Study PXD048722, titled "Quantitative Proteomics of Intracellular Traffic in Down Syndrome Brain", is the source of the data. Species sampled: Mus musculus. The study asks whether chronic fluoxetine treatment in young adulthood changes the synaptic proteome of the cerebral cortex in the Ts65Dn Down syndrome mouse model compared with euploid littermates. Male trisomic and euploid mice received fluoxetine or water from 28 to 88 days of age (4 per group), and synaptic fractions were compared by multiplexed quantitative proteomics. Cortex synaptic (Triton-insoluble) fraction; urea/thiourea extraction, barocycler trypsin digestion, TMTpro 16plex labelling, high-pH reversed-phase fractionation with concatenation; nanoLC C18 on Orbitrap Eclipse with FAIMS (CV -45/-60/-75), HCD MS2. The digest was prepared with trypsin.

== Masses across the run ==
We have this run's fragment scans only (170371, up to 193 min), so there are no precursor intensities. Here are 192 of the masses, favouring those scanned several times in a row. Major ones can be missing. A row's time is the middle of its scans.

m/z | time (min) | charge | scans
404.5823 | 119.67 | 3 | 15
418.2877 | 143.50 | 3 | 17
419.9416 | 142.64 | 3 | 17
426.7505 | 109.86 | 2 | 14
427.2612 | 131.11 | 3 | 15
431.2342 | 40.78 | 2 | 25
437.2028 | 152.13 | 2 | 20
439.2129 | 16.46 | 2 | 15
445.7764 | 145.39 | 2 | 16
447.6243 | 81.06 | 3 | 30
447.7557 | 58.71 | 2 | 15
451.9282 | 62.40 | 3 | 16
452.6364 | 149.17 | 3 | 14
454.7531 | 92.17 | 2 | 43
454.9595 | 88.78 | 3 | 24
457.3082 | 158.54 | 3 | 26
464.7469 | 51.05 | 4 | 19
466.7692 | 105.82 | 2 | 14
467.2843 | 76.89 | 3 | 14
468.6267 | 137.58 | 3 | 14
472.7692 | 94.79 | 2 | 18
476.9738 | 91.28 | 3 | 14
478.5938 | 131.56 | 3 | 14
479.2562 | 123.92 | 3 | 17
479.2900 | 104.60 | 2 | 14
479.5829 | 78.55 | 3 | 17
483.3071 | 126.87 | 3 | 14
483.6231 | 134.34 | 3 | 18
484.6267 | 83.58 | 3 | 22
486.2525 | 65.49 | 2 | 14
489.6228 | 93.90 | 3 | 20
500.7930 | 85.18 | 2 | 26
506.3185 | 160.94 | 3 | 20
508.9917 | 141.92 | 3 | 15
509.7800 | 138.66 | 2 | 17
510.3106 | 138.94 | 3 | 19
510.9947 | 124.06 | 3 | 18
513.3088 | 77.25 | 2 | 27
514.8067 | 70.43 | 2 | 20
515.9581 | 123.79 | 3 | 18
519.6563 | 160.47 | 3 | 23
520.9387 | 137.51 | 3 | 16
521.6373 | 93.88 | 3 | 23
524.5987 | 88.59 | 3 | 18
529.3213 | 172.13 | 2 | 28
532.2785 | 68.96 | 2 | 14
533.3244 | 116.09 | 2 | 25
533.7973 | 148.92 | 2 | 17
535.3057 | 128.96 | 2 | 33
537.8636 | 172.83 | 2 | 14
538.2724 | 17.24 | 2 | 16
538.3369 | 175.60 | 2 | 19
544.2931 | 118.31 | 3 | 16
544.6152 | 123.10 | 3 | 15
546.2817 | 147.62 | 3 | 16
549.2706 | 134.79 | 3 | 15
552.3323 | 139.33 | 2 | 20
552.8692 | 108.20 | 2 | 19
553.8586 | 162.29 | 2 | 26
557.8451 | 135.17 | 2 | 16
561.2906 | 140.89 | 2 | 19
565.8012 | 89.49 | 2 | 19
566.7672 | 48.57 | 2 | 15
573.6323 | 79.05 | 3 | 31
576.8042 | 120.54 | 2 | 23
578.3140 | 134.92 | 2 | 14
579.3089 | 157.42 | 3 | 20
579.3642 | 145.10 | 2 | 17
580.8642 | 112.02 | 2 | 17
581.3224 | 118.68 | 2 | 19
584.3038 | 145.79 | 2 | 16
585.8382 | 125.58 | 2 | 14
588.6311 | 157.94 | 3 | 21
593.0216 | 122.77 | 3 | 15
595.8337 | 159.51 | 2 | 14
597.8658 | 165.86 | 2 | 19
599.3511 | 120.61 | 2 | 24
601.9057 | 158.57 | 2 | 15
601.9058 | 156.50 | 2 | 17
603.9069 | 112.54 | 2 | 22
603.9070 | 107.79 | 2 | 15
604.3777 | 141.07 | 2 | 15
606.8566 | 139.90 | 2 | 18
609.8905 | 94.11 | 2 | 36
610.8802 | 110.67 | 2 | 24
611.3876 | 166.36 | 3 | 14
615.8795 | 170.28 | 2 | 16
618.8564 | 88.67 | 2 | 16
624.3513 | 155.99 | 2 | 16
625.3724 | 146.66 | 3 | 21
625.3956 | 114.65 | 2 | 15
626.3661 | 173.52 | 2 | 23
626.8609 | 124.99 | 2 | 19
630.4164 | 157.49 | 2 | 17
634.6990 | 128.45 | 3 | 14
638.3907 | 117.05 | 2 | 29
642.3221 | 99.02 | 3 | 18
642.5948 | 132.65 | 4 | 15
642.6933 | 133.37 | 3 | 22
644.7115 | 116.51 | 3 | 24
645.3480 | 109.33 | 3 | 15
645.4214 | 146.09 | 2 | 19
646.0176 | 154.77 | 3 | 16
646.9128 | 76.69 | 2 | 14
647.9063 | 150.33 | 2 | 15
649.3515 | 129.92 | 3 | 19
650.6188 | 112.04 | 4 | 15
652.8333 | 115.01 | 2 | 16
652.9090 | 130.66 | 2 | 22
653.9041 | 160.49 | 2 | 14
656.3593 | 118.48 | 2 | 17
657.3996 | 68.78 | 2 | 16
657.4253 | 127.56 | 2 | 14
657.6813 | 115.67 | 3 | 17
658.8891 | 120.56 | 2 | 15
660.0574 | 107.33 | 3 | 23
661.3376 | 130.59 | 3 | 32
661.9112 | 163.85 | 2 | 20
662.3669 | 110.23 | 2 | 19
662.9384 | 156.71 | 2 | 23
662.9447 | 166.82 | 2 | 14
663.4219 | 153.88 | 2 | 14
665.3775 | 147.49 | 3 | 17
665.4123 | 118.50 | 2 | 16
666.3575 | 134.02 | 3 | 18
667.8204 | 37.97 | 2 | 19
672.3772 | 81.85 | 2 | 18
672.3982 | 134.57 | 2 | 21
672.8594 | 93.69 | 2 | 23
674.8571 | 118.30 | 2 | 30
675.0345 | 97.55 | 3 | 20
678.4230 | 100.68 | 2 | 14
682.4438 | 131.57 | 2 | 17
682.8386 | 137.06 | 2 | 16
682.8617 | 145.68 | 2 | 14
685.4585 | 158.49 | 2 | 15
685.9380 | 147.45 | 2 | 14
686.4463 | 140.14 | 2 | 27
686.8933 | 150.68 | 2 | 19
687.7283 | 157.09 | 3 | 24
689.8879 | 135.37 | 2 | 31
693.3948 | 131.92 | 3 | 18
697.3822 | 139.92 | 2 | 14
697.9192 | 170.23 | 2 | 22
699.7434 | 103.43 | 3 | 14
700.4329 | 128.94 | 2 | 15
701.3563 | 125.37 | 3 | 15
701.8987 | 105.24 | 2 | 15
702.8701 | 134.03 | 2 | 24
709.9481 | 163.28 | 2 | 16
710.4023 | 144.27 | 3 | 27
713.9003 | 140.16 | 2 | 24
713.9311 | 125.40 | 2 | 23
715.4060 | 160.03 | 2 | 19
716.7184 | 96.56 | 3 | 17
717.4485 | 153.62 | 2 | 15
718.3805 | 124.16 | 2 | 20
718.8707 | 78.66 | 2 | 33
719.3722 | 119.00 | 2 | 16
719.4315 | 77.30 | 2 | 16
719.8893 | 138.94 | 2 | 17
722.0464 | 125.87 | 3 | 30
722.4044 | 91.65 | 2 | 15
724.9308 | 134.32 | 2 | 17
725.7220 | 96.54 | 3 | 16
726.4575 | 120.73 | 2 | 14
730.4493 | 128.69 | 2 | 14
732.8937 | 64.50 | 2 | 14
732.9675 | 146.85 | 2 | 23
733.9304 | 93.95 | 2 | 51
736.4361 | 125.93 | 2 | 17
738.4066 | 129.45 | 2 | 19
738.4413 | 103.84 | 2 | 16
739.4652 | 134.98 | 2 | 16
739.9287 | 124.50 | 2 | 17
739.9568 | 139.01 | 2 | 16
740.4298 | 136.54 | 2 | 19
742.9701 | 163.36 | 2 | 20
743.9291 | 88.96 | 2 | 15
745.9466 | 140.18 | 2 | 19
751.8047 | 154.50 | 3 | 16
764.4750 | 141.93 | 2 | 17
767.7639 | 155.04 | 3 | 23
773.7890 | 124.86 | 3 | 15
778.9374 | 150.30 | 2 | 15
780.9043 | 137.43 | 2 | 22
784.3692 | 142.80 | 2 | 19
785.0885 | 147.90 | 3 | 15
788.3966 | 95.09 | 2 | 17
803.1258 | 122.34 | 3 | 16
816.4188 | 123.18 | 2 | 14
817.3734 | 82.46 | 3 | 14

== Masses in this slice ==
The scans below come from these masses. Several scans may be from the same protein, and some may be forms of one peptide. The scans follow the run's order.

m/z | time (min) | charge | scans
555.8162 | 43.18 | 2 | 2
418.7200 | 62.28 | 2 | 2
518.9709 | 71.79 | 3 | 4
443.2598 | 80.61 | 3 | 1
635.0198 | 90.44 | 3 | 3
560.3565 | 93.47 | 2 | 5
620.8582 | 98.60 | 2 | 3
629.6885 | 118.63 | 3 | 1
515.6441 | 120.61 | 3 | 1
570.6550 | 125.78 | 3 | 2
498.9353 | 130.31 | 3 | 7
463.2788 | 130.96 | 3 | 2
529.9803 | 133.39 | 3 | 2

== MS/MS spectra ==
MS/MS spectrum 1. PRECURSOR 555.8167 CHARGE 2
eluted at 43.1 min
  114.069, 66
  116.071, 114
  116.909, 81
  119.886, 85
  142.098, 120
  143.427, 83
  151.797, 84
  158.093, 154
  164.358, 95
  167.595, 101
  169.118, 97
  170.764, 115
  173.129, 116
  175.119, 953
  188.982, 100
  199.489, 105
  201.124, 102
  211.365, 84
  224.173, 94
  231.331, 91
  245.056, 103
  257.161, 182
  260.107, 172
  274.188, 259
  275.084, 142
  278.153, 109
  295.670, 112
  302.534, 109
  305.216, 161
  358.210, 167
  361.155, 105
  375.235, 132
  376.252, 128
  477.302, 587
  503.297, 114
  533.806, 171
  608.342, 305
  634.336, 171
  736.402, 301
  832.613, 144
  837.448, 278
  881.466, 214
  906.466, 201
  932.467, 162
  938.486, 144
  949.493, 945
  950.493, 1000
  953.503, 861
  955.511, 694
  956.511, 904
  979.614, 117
Ion assignments:
175.119,y1 +R
274.188,y2 +V
375.235,y3 +T
503.297,y4 +Q
634.336,y5 +M
376.252,b1 +[TMTpro]-A
477.302,b2 +T
608.342,b3 +M
736.402,b4 +Q
837.448,b5 +T
158.093,y1-NH3
257.161,y2-NH3
358.210,y3-NH3
361.155,internal TMQ
305.216,whole tag
Candidates:
#1 [TMTpro]-ATMQTVR: 0.99

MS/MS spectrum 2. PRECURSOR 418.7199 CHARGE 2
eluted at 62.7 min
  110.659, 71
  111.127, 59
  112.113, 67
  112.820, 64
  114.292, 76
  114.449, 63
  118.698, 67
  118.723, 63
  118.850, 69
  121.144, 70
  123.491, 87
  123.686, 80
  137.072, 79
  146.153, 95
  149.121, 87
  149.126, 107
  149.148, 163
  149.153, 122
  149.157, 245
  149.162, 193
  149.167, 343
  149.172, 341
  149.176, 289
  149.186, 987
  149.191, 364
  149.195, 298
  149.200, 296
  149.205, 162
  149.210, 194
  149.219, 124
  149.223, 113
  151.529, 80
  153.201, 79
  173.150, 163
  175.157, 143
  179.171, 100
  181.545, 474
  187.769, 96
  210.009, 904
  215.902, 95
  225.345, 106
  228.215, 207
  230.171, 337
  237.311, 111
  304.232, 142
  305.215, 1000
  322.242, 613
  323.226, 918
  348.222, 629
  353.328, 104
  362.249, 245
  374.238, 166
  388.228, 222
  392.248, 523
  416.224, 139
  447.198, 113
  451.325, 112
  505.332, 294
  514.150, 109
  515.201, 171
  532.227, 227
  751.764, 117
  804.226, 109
Ion assignments: -
Candidates: not identified

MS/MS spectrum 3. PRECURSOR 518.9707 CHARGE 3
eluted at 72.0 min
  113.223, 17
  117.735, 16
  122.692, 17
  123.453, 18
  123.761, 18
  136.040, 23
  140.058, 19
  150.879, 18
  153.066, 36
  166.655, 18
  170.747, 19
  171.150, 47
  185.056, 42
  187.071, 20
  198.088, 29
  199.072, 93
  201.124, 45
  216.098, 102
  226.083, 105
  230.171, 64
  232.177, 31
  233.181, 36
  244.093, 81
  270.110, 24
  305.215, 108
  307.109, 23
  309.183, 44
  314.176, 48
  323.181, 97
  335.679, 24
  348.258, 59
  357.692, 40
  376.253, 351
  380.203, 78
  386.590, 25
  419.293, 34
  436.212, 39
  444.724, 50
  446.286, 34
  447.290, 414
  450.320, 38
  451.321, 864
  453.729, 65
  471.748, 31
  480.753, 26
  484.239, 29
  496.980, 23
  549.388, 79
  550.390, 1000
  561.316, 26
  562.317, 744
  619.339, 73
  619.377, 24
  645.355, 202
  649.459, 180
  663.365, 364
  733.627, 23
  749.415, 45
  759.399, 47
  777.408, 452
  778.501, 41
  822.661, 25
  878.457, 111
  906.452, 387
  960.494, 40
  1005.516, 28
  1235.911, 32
Ion assignments:
451.321,y1 +K[TMTpro]
550.390,y2 +V
649.459,y3 +V
778.501,y4 +E
376.253,b1 +[TMTpro]-A
447.290,b2 +A
562.317,b3 +D
663.365,b4 +T
777.408,b5 +N
906.452,b6 +E
1005.516,b7 +V
645.355,b4-H2O
759.399,b5-H2O
348.258,a1
419.293,a2
749.415,a5
878.457,a6
187.071,internal AD
198.088,internal TN-H2O
216.098,internal TN
226.083,internal NE-H2O
244.093,internal NE
305.215,whole tag
Candidates:
#1 [TMTpro]-AADTNEVVK[TMTpro]: 0.99

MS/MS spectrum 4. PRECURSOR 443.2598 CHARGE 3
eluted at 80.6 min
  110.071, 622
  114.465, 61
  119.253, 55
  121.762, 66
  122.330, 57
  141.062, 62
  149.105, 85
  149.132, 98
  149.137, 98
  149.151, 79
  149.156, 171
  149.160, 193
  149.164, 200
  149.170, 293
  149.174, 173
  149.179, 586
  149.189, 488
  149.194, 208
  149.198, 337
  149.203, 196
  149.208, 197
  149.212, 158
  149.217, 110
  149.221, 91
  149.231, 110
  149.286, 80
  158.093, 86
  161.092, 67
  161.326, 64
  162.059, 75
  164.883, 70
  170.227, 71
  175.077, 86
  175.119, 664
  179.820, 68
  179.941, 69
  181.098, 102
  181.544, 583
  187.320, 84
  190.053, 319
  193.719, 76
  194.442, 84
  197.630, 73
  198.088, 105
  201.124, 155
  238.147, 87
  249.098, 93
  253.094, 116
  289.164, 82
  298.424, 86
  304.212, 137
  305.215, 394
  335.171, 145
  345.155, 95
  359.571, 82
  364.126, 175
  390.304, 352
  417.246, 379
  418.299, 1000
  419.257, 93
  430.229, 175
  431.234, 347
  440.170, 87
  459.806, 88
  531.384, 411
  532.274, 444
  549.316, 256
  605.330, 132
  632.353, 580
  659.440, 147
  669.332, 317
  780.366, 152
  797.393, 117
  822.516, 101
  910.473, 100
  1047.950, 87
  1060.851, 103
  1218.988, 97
Ion assignments:
175.119,y1 +R
417.246,y3 +LE
532.274,y4 +D
669.332,y5 +H
335.171,y5(2+)
797.393,y6 +Q
910.473,y7 +L
418.299,b1 +[TMTpro]-L
531.384,b2 +L
659.440,b3 +Q
158.093,y1-NH3
780.366,y6-NH3
390.304,a1
110.071,imm(H)
305.215,whole tag
Candidates:
#1 [TMTpro]-LLQHDLER: 0.99

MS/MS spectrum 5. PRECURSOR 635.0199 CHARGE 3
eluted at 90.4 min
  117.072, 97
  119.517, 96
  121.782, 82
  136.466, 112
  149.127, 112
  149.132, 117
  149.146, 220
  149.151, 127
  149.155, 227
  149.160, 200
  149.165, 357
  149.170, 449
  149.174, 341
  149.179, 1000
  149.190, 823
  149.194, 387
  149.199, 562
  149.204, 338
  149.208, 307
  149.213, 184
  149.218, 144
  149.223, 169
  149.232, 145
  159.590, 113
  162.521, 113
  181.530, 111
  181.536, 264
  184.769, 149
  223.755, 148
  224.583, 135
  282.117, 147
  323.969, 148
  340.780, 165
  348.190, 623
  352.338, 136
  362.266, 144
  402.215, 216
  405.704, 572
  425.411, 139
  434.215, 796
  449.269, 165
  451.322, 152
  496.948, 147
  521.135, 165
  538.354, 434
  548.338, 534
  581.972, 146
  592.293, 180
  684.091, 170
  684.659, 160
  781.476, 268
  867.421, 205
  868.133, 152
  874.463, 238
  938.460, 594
Ion assignments:
451.322,y1 +K[TMTpro]
538.354,y2 +S
781.476,y5 +SGV
449.269,b2 +[TMTpro]-GS
548.338,b3 +V
867.421,b6 +M[Oxidation]DG
938.460,b7 +A
874.463,b7-CH4SO
Candidates:
#1 [TMTpro]-GSVM[Oxidation]DGAIASGVSK[TMTpro]: 0.99

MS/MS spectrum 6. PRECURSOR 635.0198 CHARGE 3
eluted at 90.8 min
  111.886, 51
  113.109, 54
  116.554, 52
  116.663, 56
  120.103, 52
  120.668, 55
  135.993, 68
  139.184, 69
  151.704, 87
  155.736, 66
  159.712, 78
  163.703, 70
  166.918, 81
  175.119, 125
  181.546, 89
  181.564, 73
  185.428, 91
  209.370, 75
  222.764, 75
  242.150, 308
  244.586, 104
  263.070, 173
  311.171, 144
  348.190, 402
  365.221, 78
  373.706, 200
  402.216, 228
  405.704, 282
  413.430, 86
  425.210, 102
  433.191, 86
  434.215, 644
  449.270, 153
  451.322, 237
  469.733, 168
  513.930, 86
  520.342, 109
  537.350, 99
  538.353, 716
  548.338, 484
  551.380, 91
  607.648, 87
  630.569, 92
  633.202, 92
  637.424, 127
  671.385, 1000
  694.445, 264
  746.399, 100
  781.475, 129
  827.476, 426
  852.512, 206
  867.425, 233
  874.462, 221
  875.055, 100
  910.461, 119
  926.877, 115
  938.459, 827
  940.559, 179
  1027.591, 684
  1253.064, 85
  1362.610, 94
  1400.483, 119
Same precursor as scan 5 and at about the same time. Recurring here: that scan's b2, b3, b6, b7, y1, y2 and y5.
Ion assignments:
451.322,y1 +K[TMTpro]
538.353,y2 +S
637.424,y3 +V
694.445,y4 +G
781.475,y5 +S
852.512,y6 +A
449.270,b2 +[TMTpro]-GS
548.338,b3 +V
867.425,b6 +M[Oxidation]DG
938.459,b7 +A
746.399,b5-CH4SO
874.462,b7-CH4SO
520.342,a3
910.461,a7
242.150,internal GAI
Candidates:
#1 [TMTpro]-GSVM[Oxidation]DGAIASGVSK[TMTpro]: 0.99

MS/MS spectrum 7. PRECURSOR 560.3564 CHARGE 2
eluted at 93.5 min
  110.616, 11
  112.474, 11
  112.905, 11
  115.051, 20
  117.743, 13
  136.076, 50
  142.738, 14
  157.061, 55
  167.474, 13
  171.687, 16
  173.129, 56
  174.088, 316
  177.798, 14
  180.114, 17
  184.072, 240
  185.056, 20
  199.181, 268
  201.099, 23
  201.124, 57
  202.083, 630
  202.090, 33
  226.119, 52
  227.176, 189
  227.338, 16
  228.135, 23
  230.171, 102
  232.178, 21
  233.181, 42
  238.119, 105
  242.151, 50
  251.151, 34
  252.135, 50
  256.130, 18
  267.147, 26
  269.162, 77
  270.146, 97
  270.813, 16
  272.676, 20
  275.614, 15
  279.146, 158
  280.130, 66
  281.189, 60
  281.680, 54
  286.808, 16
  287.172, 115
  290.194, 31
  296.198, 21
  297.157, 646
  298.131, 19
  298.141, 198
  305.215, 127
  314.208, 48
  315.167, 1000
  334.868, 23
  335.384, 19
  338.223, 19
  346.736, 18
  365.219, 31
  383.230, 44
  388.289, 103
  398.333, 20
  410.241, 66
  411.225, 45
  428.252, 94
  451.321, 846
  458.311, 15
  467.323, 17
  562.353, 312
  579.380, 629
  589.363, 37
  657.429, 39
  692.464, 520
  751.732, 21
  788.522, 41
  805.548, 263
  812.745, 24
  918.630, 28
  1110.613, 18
Ion assignments:
451.321,y1 +K[TMTpro]
579.380,y2 +Q
692.464,y3 +L
805.548,y4 +L
918.630,y5 +I
202.083,b2 +NS
315.167,b3 +I
428.252,b4 +L
562.353,y2-NH3
788.522,y4-NH3
184.072,b2-H2O
185.056,b2-NH3
297.157,b3-H2O
298.141,b3-NH3
410.241,b4-H2O
411.225,b4-NH3
174.088,a2
287.172,a3
173.129,internal SI-CO
199.181,internal IL-CO
201.124,internal SI
227.176,internal IL
242.151,internal LQ
296.198,internal SIL-H2O
314.208,internal SIL
305.215,whole tag
Candidates:
#1 NSILLQK[TMTpro]: 0.98

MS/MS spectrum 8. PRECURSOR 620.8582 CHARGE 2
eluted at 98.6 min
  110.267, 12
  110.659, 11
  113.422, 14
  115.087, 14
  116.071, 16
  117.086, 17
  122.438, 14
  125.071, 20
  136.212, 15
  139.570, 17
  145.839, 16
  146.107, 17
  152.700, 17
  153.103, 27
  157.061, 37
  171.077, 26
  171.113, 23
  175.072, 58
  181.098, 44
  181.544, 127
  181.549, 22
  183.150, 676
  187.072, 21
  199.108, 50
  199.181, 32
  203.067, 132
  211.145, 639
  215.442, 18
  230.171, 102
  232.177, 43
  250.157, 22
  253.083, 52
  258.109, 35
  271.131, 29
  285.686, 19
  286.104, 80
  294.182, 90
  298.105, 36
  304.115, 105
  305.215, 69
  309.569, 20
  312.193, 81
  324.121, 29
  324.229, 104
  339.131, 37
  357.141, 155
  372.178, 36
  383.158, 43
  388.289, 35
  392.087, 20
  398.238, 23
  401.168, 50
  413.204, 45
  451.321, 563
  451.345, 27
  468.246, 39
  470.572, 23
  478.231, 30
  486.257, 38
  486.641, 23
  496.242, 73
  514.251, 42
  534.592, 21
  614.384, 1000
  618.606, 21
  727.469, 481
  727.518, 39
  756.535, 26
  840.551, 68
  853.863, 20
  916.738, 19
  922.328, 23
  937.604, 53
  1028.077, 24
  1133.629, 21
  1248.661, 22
Ion assignments:
451.321,y1 +K[TMTpro]
614.384,y2 +Y
727.469,y3 +I
840.551,y4 +L
937.604,y5 +P
203.067,b2 +SD
304.115,b3 +T
401.168,b4 +P
514.251,b5 +L
286.104,b3-H2O
383.158,b4-H2O
496.242,b5-H2O
175.072,a2
486.257,a5
171.113,internal TP-CO
181.098,internal TP-H2O
183.150,internal PL-CO
199.108,internal TP
211.145,internal PL
294.182,internal TPL-H2O
312.193,internal TPL
324.229,internal PLI
305.215,whole tag
Candidates:
#1 SDTPLIYK[TMTpro]: 0.99

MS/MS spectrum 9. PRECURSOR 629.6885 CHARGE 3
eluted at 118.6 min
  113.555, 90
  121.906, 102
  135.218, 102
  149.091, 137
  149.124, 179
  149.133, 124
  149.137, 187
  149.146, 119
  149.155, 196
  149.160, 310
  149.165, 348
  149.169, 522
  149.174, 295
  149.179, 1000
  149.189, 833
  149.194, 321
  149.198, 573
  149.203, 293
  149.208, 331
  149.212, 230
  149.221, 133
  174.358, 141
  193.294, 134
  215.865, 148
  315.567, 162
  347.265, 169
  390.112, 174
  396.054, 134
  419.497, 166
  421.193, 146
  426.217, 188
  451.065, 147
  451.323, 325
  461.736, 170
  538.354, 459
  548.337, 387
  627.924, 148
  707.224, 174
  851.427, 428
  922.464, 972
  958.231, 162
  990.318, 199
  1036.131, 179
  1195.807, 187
Relative to scan 6, this peptide measures about 15.99 Da lighter. Shared peaks include scan 6's b3, y1 and y2. Shifted by that mass: scan 6's b6 to 851.427, b7 to 922.464.
Ion assignments:
451.323,y1 +K[TMTpro]
538.354,y2 +S
548.337,b3 +[TMTpro]-GSV
851.427,b6 +MDG
922.464,b7 +A
Candidates:
#1 [TMTpro]-GSVMDGAIASGVSK[TMTpro]: 0.90

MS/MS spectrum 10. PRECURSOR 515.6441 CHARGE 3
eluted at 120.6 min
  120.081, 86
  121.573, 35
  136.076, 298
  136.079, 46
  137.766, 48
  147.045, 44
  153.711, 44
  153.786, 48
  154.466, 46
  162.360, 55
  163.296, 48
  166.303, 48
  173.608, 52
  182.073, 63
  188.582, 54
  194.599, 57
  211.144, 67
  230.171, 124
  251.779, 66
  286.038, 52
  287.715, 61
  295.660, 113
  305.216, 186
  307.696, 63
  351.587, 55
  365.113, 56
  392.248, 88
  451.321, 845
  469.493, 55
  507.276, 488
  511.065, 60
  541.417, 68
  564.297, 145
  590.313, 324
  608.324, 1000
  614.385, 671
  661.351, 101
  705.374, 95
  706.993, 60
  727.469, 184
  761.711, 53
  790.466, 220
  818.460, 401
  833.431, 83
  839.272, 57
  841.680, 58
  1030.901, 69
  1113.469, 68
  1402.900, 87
Relative to scan 8, the neutral mass is about 304.21 Da heavier. The peaks in common include that scan's y1, y2 and y3. Shifted by that mass: scan 8's b2 to 507.276, b3 to 608.324, b4 to 705.374, b5 to 818.460.
Ion assignments:
451.321,y1 +K[TMTpro]
614.385,y2 +Y
307.696,y2(2+)
727.469,y3 +I
392.248,b1 +[TMTpro]-S
507.276,b2 +D
608.324,b3 +T
705.374,b4 +P
818.460,b5 +L
590.313,b3-H2O
790.466,a5
211.144,internal PL
136.076,imm(Y)
305.216,whole tag
Candidates:
#1 [TMTpro]-SDTPLIYK[TMTpro]: 0.99

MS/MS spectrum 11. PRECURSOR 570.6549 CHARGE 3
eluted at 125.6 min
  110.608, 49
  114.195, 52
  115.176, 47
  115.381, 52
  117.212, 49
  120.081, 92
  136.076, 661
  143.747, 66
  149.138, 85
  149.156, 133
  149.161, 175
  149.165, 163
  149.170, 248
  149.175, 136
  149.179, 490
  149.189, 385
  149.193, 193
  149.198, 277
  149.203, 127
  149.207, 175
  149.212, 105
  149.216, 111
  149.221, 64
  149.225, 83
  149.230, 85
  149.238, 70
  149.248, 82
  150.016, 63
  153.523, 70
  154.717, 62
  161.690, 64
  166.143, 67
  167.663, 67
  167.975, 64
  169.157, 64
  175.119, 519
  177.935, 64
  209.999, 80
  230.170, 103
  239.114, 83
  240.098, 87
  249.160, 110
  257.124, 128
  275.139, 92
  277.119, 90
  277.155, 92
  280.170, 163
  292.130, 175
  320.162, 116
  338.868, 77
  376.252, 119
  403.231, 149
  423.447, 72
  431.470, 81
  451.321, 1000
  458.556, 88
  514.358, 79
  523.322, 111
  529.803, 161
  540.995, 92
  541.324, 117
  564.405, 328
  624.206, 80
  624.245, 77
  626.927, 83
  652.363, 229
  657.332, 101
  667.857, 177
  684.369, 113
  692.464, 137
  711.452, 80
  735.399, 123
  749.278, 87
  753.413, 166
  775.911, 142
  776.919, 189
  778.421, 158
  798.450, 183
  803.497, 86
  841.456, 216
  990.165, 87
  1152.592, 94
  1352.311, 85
Ion assignments:
175.119,y1 +R
403.231,y3 +LD
280.170,y4(2+) +R
529.803,y9(2+)
667.857,y11(2+) +FE
376.252,b1 +[TMTpro]-A
523.322,b2 +F
652.363,b3 +E
753.413,b4 +T
541.324,y4-H2O
657.332,y5-NH3
841.456,y7-NH3
735.399,b4-H2O
120.081,imm(F)
Candidates:
#1 [TMTpro]-AFETVAIDRLDR: 0.50
#2 [TMTpro]-AFETVALDRLDR: 0.50

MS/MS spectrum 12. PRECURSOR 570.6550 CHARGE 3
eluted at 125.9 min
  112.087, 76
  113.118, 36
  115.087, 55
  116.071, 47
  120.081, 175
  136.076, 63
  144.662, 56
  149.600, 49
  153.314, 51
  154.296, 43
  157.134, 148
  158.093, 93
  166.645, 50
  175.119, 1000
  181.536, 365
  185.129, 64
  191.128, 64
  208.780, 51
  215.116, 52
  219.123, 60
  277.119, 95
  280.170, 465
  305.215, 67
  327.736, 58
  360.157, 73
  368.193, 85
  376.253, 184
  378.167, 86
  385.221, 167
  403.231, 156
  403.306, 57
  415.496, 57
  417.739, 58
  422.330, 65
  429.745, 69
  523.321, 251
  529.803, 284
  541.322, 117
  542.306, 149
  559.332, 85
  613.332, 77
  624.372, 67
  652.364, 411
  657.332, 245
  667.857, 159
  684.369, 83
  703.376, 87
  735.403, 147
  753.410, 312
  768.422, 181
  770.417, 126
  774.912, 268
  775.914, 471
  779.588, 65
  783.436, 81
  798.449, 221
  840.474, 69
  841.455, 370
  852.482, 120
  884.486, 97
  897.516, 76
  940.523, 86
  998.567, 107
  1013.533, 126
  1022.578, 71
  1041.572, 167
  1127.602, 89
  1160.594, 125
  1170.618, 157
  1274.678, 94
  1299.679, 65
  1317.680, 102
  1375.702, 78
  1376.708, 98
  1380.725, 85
Ion assignments:
175.119,y1 +R
403.231,y3 +LD
559.332,y4 +R
280.170,y4(2+)
429.745,y7(2+) +AID
529.803,y9(2+) +TV
667.857,y11(2+) +FE
376.253,b1 +[TMTpro]-A
523.321,b2 +F
652.364,b3 +E
753.410,b4 +T
852.482,b5 +V
768.422,b11(2+)
158.093,y1-NH3
385.221,y3-H2O
541.322,y4-H2O
542.306,y4-NH3
657.332,y5-NH3
770.417,y6-NH3
840.474,y7-H2O
841.455,y7-NH3
940.523,y8-NH3
1041.572,y9-NH3
1170.618,y10-NH3
1317.680,y11-NH3
735.403,b4-H2O
624.372,a3
157.134,internal AI-CO
185.129,internal AI
277.119,internal FE
360.157,internal FET-H2O
378.167,internal FET
112.087,imm(R-NH3)
120.081,imm(F)
305.215,whole tag
Candidates:
#1 [TMTpro]-AFETVAIDRLDR: 0.50
#2 [TMTpro]-AFETVALDRLDR: 0.50

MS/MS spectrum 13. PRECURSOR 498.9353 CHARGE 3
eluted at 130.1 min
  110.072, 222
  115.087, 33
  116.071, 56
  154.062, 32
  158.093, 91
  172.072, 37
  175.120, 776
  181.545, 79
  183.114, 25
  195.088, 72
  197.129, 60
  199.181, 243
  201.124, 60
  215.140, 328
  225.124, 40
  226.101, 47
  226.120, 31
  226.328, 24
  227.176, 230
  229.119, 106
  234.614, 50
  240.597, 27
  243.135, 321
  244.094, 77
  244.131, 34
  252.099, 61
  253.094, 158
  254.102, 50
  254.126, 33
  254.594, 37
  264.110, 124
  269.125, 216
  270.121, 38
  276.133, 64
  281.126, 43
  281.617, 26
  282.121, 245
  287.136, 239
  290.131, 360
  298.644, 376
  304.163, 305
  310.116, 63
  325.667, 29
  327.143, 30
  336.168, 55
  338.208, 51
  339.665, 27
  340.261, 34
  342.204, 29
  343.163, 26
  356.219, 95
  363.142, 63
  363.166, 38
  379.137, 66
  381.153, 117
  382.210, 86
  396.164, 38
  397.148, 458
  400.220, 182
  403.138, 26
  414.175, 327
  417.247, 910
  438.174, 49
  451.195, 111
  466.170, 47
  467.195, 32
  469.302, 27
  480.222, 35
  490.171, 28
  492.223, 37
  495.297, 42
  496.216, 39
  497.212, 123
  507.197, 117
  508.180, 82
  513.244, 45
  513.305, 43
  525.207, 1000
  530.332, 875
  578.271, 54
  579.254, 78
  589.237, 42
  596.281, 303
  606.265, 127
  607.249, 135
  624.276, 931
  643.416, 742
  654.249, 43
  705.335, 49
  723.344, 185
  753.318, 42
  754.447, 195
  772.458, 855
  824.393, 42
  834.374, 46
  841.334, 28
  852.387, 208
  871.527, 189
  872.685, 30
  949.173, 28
Ion assignments:
175.120,y1 +R
304.163,y2 +E
417.247,y3 +I
339.665,y5(2+) +NM[Oxidation]
852.387,y7 +SS
530.332,b2 +[TMTpro]-QP
643.416,b3 +L
158.093,y1-NH3
287.136,y2-NH3
400.220,y3-NH3
834.374,y7-H2O
513.305,b2-NH3
Candidates:
#1 [TMTpro]-QPLSSNM[Oxidation]IER: 0.95

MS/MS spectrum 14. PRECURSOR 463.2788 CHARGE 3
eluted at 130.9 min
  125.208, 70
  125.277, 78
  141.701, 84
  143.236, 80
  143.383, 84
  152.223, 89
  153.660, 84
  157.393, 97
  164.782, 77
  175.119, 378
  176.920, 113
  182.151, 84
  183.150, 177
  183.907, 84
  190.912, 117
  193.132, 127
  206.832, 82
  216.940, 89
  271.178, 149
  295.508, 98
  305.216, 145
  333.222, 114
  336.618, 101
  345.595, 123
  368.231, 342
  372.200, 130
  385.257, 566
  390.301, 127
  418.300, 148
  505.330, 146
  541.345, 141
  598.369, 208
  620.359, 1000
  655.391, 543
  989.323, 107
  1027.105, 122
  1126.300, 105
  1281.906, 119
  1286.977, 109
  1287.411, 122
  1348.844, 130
Ion assignments:
175.119,y1 +R
385.257,y3 +PL
193.132,y3(2+)
541.345,y5 +GV
271.178,y5(2+)
598.369,y6 +G
655.391,y7 +G
418.300,b1 +[TMTpro]-I
505.330,b2 +S
620.359,b3 +D
368.231,y3-NH3
390.301,a1
305.216,whole tag
Candidates:
#1 [TMTpro]-ISDLGGGVPLR: 0.99

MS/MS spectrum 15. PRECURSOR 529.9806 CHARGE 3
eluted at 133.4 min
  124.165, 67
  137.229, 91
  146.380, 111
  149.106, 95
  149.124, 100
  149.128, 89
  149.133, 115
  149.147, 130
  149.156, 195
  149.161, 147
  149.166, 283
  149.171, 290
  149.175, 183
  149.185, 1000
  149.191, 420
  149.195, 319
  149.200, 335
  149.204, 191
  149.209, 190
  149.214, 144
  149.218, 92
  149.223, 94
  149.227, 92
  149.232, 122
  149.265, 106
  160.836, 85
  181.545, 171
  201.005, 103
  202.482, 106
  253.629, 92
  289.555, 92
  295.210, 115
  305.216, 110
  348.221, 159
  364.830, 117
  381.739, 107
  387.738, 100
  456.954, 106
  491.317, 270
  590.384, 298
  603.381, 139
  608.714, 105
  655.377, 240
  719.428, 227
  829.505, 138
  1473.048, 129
Ion assignments:
655.377,y3 +CTK[TMTpro]
491.317,b2 +[TMTpro]-SV
590.384,b3 +V
719.428,b4 +E
305.216,whole tag
Candidates:
#1 [TMTpro]-SVVETLCTK[TMTpro]: 0.90

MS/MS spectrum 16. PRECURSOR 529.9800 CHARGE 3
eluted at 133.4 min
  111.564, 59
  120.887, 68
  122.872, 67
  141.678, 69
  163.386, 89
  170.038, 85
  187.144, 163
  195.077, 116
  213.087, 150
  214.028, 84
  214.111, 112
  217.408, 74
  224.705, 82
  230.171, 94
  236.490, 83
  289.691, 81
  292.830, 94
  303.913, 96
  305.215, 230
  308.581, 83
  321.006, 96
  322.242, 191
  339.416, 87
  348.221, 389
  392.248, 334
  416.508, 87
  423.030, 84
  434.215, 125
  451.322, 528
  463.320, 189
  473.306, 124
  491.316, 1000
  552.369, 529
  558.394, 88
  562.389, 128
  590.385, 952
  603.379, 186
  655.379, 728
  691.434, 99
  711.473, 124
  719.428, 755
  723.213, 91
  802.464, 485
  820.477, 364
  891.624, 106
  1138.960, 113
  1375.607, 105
The same precursor as scan 15 and at about the same time. The peaks in common include that scan's b2, b3, b4 and y3.
Ion assignments:
451.322,y1 +K[TMTpro]
552.369,y2 +T
655.379,y3 +C
392.248,b1 +[TMTpro]-S
491.316,b2 +V
590.385,b3 +V
719.428,b4 +E
820.477,b5 +T
473.306,b2-H2O
802.464,b5-H2O
463.320,a2
562.389,a3
691.434,a4
305.215,whole tag
Candidates:
#1 [TMTpro]-SVVETLCTK[TMTpro]: 0.99

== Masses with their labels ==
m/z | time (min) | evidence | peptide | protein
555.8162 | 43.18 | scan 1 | [TMTpro]-ATMQTVR | Inpp5a
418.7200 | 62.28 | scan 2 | unlabelled | -
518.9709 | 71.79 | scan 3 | [TMTpro]-AADTNEVVK[TMTpro] | Inpp5a
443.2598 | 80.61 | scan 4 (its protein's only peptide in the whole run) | [TMTpro]-LLQHDLER | Lrrc49 (rests on one peptide)
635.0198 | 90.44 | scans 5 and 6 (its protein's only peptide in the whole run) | [TMTpro]-GSVM[Oxidation]DGAIASGVSK[TMTpro] | Wdr20 (rests on one peptide)
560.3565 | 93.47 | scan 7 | NSILLQK[TMTpro] | Hcn1
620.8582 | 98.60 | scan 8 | SDTPLIYK[TMTpro] | Iars1
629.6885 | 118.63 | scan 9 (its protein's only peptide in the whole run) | [TMTpro]-GSVMDGAIASGVSK[TMTpro] | Wdr20 (rests on one peptide)
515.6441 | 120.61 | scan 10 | [TMTpro]-SDTPLIYK[TMTpro] | Iars1
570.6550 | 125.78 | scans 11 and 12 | [TMTpro]-AFETVAIDRLDR (I or L uncertain) | Hcn1 (or a close relative)
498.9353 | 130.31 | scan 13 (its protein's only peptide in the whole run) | [TMTpro]-QPLSSNM[Oxidation]IER | Pole2 (rests on one peptide)
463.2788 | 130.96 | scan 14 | [TMTpro]-ISDLGGGVPLR | Pdk3
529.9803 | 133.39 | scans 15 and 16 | [TMTpro]-SVVETLCTK[TMTpro] | Inpp5a

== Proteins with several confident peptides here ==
- Scans 1, 3, 15 and 16: 3 peptides of Inositol polyphosphate-5-phosphatase A (Inpp5a, Q7TNC9). These scans cover residues 241-265 of its 412 residues.
- Scans 7, 11 and 12: 2 peptides of Potassium/sodium hyperpolarization-activated cyclic nucleotide-gated channel 1 (Hcn1, O88704). These scans cover residues 571-582 and 587-593 of its 910 residues. 1 of the peptides could also come from a close relative.